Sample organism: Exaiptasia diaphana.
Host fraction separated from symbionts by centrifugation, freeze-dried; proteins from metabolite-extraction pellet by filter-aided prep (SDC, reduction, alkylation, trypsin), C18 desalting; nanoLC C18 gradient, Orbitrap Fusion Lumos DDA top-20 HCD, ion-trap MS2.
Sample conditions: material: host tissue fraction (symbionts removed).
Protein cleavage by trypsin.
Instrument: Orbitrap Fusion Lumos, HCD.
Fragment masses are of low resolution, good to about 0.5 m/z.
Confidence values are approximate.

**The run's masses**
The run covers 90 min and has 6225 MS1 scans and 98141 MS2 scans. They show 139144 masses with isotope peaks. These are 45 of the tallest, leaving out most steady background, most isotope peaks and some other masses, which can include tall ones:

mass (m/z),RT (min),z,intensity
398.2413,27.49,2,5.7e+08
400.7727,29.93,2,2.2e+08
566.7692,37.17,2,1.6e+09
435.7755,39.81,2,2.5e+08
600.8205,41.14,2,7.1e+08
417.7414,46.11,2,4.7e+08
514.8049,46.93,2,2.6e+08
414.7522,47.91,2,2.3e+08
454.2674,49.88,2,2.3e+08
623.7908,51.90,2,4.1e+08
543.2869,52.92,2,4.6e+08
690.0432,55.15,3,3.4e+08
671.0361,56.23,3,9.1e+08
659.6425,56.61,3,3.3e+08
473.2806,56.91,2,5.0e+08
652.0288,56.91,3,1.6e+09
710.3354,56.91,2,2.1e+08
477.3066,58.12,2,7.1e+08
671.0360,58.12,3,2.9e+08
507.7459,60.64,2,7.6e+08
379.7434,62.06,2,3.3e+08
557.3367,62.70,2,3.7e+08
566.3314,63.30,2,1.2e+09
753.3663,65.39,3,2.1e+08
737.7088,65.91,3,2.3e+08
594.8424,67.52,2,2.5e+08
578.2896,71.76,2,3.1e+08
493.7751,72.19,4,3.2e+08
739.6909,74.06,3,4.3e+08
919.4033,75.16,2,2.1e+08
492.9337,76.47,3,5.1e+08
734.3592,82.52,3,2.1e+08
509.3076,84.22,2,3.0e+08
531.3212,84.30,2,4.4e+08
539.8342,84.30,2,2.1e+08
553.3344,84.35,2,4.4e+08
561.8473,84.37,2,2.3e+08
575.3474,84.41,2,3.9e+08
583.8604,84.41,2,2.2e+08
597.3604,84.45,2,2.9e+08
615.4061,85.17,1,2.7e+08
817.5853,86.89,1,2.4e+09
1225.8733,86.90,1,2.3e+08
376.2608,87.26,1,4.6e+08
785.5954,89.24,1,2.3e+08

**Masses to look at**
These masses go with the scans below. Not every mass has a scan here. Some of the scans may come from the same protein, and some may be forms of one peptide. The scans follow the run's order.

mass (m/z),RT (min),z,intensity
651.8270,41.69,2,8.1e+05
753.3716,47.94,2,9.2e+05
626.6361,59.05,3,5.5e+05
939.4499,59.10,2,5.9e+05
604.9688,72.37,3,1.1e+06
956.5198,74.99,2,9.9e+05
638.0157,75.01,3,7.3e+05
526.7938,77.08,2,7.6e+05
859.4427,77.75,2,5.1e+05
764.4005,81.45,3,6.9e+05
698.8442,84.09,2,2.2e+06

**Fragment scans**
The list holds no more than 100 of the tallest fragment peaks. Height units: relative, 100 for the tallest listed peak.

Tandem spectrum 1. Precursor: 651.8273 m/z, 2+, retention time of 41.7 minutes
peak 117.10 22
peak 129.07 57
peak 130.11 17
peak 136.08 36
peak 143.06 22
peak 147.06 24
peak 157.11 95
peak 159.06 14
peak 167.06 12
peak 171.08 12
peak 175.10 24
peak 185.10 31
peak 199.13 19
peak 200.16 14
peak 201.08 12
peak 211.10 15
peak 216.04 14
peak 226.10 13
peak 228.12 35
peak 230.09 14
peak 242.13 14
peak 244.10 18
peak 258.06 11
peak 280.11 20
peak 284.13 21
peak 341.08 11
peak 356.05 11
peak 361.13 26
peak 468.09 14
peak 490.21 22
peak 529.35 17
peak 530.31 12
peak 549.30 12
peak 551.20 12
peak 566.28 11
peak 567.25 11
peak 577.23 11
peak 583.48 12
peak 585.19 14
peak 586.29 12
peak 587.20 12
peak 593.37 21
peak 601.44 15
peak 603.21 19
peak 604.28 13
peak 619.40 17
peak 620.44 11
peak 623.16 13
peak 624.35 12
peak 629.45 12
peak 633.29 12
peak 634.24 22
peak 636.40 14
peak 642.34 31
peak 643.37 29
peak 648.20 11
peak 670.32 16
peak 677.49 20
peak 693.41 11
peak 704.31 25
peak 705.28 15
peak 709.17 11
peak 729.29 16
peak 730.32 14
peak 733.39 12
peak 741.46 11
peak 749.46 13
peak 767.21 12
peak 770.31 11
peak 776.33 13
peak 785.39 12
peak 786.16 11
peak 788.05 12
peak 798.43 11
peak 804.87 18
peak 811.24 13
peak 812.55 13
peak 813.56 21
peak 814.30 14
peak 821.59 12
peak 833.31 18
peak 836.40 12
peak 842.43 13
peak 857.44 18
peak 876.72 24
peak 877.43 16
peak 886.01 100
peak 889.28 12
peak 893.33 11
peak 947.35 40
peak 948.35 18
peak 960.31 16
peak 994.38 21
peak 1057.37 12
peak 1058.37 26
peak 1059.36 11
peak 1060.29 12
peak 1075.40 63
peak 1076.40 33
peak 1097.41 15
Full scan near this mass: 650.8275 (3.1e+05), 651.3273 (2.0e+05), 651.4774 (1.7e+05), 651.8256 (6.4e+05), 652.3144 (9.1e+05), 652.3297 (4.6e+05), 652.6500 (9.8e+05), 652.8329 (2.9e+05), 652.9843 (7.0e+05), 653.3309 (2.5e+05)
Annotation: 175.10 is y1 +R, 361.13 is y2 +W, 490.21 is y3 +E, 603.21 is y4 +I, 704.31 is y5 +T, 833.31 is y6 +E, 947.35 is y7 +N, 1075.40 is y8 +Q, 228.12 is b2 +VQ, 356.05 is b3 +Q, 157.11 is y1-H2O, 211.10 is b2-NH3, 642.34 is precursor-H2O++, 159.06 is W immonium, 705.28 is y5 13C, 948.35 is y7 13C, 1076.40 is y8 13C
Call: VQQNETIEWR
Match confidence: firm, 99%

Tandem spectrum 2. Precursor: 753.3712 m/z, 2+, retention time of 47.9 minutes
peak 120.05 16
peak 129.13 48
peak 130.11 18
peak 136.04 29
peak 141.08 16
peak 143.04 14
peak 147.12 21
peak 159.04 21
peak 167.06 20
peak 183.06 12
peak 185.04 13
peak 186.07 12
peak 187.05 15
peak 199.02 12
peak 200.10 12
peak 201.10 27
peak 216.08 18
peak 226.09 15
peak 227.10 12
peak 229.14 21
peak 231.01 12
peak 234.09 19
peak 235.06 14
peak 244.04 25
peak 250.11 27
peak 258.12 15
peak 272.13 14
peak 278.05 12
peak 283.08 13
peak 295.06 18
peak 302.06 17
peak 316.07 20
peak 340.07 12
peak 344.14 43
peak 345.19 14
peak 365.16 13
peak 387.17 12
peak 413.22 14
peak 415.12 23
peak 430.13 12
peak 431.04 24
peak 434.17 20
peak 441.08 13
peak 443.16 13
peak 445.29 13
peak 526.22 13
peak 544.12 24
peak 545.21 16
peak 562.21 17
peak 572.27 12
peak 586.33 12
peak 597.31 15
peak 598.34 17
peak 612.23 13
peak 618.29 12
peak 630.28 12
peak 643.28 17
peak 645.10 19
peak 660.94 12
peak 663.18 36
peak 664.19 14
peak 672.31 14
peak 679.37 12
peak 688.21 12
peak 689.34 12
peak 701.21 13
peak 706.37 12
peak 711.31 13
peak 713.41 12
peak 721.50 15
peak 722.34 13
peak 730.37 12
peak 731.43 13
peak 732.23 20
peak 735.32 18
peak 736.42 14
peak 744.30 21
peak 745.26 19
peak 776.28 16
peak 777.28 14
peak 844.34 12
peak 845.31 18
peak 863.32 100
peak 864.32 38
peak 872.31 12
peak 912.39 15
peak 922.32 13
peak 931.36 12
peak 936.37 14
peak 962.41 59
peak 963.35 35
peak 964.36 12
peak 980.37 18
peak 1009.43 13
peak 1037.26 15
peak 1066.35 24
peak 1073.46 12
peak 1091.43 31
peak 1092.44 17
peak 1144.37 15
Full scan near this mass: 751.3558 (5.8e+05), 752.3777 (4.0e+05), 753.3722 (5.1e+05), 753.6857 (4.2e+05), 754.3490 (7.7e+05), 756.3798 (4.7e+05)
Annotation: 147.12 is y1 +K, 234.09 is y2 +S, 434.17 is y4 +AE, 562.21 is y5 +Q, 663.18 is y6 +T, 776.28 is y7 +L, 863.32 is y8 +S, 962.41 is y9 +V, 1091.43 is y10 +E, 229.14 is b2 +LD, 344.14 is b3 +D, 415.12 is b4 +A, 544.12 is b5 +E, 643.28 is b6 +V, 730.37 is b7 +S, 129.13 is y1-H2O, 526.22 is b5-H2O, 201.10 is a2, 316.07 is a3, 387.17 is a4, 744.30 is precursor-H2O++, 664.19 is y6 13C, 864.32 is y8 13C, 963.35 is y9 13C, 1092.44 is y10 13C
Call: LDDAEVSLTQAESK
Match confidence: firm, 99%

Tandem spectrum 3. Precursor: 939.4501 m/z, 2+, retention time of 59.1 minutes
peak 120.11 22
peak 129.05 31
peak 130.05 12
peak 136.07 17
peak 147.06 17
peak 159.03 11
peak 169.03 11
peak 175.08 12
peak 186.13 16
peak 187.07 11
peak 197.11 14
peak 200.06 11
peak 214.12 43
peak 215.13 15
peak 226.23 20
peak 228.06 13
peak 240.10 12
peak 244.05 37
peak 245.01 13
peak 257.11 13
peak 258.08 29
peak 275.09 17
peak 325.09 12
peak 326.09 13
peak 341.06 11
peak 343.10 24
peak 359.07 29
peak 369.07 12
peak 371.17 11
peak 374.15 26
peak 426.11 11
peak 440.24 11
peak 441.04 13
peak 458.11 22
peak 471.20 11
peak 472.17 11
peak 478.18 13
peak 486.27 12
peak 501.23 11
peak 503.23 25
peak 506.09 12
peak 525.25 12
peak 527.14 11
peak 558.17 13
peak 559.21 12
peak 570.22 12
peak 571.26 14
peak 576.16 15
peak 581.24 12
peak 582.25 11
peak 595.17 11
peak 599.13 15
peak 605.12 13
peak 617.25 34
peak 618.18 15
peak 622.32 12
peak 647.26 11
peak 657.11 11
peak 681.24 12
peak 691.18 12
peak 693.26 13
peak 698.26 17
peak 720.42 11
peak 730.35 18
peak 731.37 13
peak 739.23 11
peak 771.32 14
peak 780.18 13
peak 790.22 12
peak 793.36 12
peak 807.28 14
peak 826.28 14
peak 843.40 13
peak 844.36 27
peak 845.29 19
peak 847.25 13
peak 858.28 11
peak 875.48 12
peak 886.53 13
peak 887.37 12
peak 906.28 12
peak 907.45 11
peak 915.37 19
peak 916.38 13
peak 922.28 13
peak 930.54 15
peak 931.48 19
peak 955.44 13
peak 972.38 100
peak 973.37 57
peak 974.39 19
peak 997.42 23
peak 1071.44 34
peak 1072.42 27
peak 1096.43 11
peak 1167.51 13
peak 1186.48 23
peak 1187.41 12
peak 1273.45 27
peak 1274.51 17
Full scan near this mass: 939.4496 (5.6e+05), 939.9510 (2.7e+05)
Annotation: 147.06 is y1 +K, 275.09 is y2 +Q, 374.15 is y3 +V, 503.23 is y4 +E, 617.25 is y5 +N, 730.35 is y6 +I, 844.36 is y7 +N, 915.37 is y8 +A, 972.38 is y9 +G, 1071.44 is y10 +V, 1186.48 is y11 +D, 1273.45 is y12 +S, 214.12 is b2 +VN, 343.10 is b3 +E, 458.11 is b4 +D, 605.12 is b5 +F, 807.28 is b7 +SD, 906.28 is b8 +V, 129.05 is y1-H2O, 257.11 is y2-H2O, 258.08 is y2-NH3, 955.44 is y9-NH3, 197.11 is b2-NH3, 325.09 is b3-H2O, 326.09 is b3-NH3, 441.04 is b4-NH3, 790.22 is b7-NH3, 186.13 is a2, 930.54 is precursor-H2O++, 120.11 is F immonium, 618.18 is y5 13C, 845.29 is y7 13C, 916.38 is y8 13C, 973.37 is y9 13C, 1072.42 is y10 13C, 1187.41 is y11 13C, 1274.51 is y12 13C
Call: VNEDFSDVGANINEVQK
Match confidence: firm, 99%

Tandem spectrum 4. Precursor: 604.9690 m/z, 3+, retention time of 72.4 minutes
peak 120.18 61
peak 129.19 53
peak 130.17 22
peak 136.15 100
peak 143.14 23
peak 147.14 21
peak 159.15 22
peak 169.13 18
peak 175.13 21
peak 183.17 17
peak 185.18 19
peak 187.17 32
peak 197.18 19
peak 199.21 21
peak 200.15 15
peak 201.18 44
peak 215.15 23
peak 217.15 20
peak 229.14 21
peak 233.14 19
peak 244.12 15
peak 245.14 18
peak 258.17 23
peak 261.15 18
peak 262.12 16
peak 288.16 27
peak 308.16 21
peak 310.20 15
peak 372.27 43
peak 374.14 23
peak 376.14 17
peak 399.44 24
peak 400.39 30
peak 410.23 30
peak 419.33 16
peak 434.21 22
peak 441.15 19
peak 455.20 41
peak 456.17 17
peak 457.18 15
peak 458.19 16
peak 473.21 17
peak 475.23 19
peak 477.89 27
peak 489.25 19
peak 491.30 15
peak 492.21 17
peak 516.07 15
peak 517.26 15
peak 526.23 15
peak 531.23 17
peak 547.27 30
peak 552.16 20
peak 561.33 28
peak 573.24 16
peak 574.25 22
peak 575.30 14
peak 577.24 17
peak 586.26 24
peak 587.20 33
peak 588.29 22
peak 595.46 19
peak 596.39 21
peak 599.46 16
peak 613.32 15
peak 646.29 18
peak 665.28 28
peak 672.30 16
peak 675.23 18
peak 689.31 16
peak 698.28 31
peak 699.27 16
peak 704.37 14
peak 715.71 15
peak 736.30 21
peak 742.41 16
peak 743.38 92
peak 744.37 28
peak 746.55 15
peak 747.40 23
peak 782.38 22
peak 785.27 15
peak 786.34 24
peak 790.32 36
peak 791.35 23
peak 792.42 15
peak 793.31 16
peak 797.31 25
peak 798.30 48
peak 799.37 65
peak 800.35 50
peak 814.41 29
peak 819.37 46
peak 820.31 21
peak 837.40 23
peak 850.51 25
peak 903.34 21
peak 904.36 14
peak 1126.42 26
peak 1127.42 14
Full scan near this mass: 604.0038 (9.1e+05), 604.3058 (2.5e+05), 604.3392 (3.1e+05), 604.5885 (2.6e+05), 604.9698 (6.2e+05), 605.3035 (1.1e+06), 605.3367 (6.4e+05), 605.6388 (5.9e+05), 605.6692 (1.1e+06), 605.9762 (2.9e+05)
Annotation: 147.14 is y1 +K, 561.33 is y5, 698.28 is y6 +H, 797.31 is y7 +V, 1126.42 is y10 +DTL, 613.32 is y11++ +V, 742.41 is y13++ +EE, 850.51 is y15++ +TD, 215.15 is b2 +LT, 903.34 is b8, 129.19 is y1-H2O, 374.14 is y3-NH3, 441.15 is b4-H2O, 187.17 is a2, 699.27 is y6 13C, 904.36 is b8 13C, 1127.42 is y10 13C
Call: LTDEEVDTLVHGLEDK
Match confidence: firm, 99%

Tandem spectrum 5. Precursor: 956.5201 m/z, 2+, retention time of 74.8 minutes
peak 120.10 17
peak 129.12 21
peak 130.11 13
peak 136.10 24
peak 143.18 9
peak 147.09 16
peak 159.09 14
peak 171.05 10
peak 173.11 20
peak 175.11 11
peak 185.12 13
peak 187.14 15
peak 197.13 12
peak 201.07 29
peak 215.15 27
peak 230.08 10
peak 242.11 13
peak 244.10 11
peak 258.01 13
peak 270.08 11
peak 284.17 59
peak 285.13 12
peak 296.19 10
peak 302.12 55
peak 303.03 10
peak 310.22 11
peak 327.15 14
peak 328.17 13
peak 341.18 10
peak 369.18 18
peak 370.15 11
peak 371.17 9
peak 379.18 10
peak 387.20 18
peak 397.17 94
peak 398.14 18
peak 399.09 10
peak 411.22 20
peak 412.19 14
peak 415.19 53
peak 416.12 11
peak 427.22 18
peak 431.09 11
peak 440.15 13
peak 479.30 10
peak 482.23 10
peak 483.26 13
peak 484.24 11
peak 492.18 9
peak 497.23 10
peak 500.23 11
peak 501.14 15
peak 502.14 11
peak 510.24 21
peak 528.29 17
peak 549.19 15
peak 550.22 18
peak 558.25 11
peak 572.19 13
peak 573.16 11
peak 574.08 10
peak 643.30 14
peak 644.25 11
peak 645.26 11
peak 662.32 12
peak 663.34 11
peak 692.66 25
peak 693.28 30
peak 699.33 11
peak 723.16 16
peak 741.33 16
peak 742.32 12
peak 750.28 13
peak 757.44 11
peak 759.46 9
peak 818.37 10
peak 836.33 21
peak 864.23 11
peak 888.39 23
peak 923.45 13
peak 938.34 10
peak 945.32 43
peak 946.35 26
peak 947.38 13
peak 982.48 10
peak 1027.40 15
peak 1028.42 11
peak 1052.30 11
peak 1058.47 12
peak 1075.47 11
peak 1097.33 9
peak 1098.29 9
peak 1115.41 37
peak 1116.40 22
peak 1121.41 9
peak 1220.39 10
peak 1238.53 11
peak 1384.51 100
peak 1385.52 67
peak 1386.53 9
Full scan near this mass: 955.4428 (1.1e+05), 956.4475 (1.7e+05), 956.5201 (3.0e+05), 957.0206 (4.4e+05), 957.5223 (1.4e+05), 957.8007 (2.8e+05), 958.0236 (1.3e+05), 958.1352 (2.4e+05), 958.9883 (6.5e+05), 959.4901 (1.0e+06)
Annotation: 147.09 is y1 +K, 549.19 is y5, 662.32 is y6 +I, 888.39 is y8 +PE, 945.32 is y9 +G, 1058.47 is y10 +I, 1115.41 is y11 +G, 558.25 is y11++, 1384.51 is y14 +PGD, 201.07 is b2 +TV, 302.12 is b3 +T, 415.19 is b4 +L, 528.29 is b5 +I, 284.17 is b3-H2O, 397.17 is b4-H2O, 510.24 is b5-H2O, 173.11 is a2, 387.20 is a4, 500.23 is a5, 398.14 is b4-H2O 13C, 416.12 is b4 13C, 946.35 is y9 13C, 1116.40 is y11 13C, 1385.52 is y14 13C
Call: TVTLIPGDGIGPEISESVK
Match confidence: firm, 99%

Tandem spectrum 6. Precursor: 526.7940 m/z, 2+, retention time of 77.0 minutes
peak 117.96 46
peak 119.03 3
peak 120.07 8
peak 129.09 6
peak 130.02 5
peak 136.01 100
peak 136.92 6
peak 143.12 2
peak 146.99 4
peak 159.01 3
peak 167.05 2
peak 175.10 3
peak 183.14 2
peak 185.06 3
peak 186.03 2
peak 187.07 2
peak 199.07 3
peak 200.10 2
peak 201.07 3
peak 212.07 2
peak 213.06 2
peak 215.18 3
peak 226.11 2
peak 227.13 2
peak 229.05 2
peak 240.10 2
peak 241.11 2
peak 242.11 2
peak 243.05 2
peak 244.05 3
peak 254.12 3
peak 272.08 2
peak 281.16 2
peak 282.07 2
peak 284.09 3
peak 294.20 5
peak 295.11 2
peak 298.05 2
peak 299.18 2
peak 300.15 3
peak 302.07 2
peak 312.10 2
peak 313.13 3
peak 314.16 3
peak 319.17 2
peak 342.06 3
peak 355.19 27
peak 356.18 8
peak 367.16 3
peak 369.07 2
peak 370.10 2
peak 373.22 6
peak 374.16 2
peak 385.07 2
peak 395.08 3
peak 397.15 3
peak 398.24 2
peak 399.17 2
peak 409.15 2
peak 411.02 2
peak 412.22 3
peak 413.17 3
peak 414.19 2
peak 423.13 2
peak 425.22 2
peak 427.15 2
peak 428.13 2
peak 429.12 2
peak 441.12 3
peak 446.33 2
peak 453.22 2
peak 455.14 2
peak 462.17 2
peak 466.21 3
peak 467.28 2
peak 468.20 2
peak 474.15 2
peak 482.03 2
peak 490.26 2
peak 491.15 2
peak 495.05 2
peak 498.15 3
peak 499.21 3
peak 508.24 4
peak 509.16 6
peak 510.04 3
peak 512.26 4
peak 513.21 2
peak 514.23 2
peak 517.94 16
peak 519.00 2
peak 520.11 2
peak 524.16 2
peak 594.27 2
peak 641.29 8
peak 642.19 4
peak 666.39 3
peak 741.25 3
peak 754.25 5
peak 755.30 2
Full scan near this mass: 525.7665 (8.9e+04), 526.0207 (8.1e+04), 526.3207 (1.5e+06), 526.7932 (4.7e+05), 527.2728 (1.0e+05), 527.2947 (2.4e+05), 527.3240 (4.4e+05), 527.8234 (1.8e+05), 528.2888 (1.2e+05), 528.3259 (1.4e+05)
Annotation: 146.99 is y1 +K, 294.20 is y2 +F, 441.12 is y3 +F, 512.26 is y4 +A, 641.29 is y5 +E, 299.18 is b3 +QGL, 412.22 is b4 +I, 282.07 is b3-NH3, 594.27 is b6-H2O, 517.94 is precursor-H2O++, 120.07 is F immonium, 513.21 is y4 13C, 642.19 is y5 13C
Call: QGLIEAFFK
Match confidence: good, 90%

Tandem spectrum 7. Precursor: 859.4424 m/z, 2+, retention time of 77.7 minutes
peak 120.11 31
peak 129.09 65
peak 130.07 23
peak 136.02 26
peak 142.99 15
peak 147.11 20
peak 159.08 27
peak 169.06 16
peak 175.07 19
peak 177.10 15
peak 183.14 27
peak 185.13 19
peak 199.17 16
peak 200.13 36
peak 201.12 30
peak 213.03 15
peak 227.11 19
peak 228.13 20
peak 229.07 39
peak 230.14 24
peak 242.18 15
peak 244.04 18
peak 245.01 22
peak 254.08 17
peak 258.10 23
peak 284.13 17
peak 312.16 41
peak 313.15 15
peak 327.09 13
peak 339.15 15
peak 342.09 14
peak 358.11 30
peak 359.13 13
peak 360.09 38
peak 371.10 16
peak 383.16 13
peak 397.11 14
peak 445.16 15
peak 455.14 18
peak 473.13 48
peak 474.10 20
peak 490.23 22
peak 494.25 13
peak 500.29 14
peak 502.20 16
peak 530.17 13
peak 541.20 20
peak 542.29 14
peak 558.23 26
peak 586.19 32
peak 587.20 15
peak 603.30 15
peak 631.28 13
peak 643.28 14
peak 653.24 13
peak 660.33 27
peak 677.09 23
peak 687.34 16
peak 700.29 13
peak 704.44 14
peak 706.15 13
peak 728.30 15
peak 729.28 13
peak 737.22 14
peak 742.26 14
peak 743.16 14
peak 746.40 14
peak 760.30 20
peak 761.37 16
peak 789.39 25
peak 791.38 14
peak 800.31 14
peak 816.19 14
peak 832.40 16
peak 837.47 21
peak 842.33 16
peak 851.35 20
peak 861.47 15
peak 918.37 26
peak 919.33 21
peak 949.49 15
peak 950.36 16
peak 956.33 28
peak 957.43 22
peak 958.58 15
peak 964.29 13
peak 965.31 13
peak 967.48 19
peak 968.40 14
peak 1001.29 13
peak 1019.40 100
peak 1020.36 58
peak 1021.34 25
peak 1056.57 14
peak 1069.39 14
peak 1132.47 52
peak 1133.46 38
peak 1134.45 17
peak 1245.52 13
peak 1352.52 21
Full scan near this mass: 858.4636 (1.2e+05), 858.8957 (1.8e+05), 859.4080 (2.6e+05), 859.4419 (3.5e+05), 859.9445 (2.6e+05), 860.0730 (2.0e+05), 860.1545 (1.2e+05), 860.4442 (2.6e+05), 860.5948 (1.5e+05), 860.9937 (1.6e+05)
Annotation: 147.11 is y1 +K, 490.23 is y4 +TEL, 603.30 is y5 +L, 660.33 is y6 +G, 789.39 is y7 +E, 918.37 is y8 +E, 1019.40 is y9 +T, 1132.47 is y10 +I, 1245.52 is y11 +L, 229.07 is b2 +LD, 358.11 is b3 +E, 473.13 is b4 +D, 586.19 is b5 +L, 800.31 is b7 +IT, 129.09 is y1-H2O, 242.18 is y2-H2O, 643.28 is y6-NH3, 455.14 is b4-H2O, 445.16 is a4, 558.23 is a5, 474.10 is b4 13C, 587.20 is b5 13C, 1020.36 is y9 13C, 1133.46 is y10 13C
Call: LDEDLITEEGLTELK
Match confidence: firm, 99%

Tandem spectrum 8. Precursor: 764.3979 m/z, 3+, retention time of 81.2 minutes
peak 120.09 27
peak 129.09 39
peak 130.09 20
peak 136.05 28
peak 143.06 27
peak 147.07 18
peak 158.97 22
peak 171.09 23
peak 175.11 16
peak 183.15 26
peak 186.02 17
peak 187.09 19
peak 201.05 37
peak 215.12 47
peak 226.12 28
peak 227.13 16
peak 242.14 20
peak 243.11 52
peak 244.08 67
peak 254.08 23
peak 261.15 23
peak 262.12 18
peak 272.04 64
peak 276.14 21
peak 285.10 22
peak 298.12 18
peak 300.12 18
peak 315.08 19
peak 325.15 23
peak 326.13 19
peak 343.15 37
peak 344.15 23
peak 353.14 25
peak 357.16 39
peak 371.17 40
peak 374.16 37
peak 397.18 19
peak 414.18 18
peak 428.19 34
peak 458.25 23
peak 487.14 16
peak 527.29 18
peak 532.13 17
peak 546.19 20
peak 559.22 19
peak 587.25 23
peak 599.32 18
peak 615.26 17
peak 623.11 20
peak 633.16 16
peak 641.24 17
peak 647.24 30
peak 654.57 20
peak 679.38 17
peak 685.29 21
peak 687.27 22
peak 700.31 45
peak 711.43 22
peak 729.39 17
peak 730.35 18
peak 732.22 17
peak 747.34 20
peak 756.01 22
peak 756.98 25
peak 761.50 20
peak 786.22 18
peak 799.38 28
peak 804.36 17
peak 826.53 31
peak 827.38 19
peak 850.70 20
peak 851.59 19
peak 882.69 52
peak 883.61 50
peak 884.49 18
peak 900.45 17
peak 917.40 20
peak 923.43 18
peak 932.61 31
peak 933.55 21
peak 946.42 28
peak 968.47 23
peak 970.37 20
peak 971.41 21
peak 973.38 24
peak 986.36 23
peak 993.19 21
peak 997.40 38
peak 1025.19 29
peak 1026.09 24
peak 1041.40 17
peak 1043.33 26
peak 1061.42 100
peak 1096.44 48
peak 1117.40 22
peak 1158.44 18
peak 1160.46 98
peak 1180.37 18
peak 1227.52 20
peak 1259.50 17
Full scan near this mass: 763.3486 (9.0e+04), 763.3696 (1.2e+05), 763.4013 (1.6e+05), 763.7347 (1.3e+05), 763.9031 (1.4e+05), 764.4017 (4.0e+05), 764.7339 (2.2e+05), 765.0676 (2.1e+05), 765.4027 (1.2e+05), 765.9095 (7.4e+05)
Annotation: 147.07 is y1 +K, 261.15 is y3 +GG, 374.16 is y4 +L, 546.19 is y6 +GD, 647.24 is y7 +T, 711.43 is y14++, 826.53 is y16++ +ET, 882.69 is y17++ +L, 932.61 is y18++ +V, 968.47 is y19++ +A, 1025.19 is y20++ +N, 243.11 is b2 +IE, 357.16 is b3 +N, 428.19 is b4 +A, 527.29 is b5 +V, 129.09 is y1-H2O, 187.09 is y2-NH3, 244.08 is y3-NH3, 215.12 is a2
Call: IENAVLETIKDGTM(+15.99)ITGDLGGK
Match confidence: firm, 99%

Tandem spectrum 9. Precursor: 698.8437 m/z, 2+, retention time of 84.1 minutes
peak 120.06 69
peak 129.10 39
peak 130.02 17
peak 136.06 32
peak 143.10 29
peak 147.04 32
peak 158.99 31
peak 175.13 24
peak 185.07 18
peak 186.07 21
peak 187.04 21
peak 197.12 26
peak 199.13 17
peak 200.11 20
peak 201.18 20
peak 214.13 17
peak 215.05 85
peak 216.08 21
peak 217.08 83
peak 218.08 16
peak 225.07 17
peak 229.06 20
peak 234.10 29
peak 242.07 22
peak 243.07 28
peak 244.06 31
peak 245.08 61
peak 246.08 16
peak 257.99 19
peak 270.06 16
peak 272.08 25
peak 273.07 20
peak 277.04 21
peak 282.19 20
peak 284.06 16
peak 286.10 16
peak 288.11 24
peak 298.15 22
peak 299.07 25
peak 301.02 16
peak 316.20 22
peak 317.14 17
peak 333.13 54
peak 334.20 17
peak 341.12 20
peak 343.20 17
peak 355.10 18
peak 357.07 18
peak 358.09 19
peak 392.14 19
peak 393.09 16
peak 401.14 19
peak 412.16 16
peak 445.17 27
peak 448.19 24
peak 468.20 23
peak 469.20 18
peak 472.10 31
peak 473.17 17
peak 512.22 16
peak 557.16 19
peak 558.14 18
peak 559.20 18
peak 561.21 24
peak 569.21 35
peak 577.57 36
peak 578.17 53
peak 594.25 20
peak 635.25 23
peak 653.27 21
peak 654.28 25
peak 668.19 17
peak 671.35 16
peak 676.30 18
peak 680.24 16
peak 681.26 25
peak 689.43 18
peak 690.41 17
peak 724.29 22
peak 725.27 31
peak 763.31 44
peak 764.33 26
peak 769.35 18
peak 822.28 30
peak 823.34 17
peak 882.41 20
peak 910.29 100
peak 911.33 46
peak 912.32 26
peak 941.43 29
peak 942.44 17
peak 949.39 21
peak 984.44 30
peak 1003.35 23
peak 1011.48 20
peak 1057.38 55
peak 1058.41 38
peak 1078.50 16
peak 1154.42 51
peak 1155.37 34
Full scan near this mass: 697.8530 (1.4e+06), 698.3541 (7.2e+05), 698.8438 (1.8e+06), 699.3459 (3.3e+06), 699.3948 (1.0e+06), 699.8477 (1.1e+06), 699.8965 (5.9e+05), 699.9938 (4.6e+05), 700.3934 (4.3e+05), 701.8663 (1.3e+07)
Annotation: 147.04 is y1 +K, 333.13 is y2 +W, 448.19 is y3 +D, 561.21 is y4 +I, 676.30 is y5 +D, 763.31 is y6 +S, 910.29 is y7 +F, 1057.38 is y8 +F, 1154.42 is y9 +P, 578.17 is y9++, 243.07 is b2 +EL, 949.39 is b8, 129.10 is y1-H2O, 225.07 is b2-H2O, 215.05 is a2, 120.06 is F immonium, 158.99 is W immonium, 764.33 is y6 13C, 911.33 is y7 13C, 1058.41 is y8 13C, 1155.37 is y9 13C
Call: ELPFFSDIDWK
Match confidence: firm, 99%

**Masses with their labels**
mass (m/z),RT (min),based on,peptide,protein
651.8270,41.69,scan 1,VQQNETIEWR,Uncharacterized protein (A0A913XZA3)
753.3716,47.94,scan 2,LDDAEVSLTQAESK,Uncharacterized protein (A0A913XZA3)
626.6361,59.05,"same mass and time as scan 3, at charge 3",VNEDFSDVGANINEVQK,Uncharacterized protein (A0A913XZA3)
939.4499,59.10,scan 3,VNEDFSDVGANINEVQK,Uncharacterized protein (A0A913XZA3)
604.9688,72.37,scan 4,LTDEEVDTLVHGLEDK,EF-hand domain-containing protein (A0A913YC10)
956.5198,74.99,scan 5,TVTLIPGDGIGPEISESVK,"Isocitrate dehydrogenase [NAD] subunit, mitochondrial (A0A913Y7L0)"
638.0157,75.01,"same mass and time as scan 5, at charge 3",TVTLIPGDGIGPEISESVK,"Isocitrate dehydrogenase [NAD] subunit, mitochondrial (A0A913Y7L0)"
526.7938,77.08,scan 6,QGLIEAFFK,protein-serine/threonine phosphatase (A0A913Y902)
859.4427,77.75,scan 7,LDEDLITEEGLTELK,protein-serine/threonine phosphatase (A0A913Y902)
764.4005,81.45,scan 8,IENAVLETIKDGTM(+15.99)ITGDLGGK,"Isocitrate dehydrogenase [NAD] subunit, mitochondrial (A0A913Y7L0)"
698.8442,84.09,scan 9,ELPFFSDIDWK,G protein-coupled receptor kinase (A0A913XJ57)

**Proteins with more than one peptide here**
- Scans 1, 2 and 3: 3 peptides of Uncharacterized protein (A0A913XZA3). These scans cover residues 701-710, 1099-1115 and 1304-1317 of its 1746 residues.
- Scans 5 and 8: 2 peptides of Isocitrate dehydrogenase [NAD] subunit, mitochondrial (A0A913Y7L0). These scans cover residues 47-65 and 341-362 of its 376 residues.
- Scans 6 and 7: 2 peptides of protein-serine/threonine phosphatase (A0A913Y902). These scans cover residues 89-112 of its 489 residues.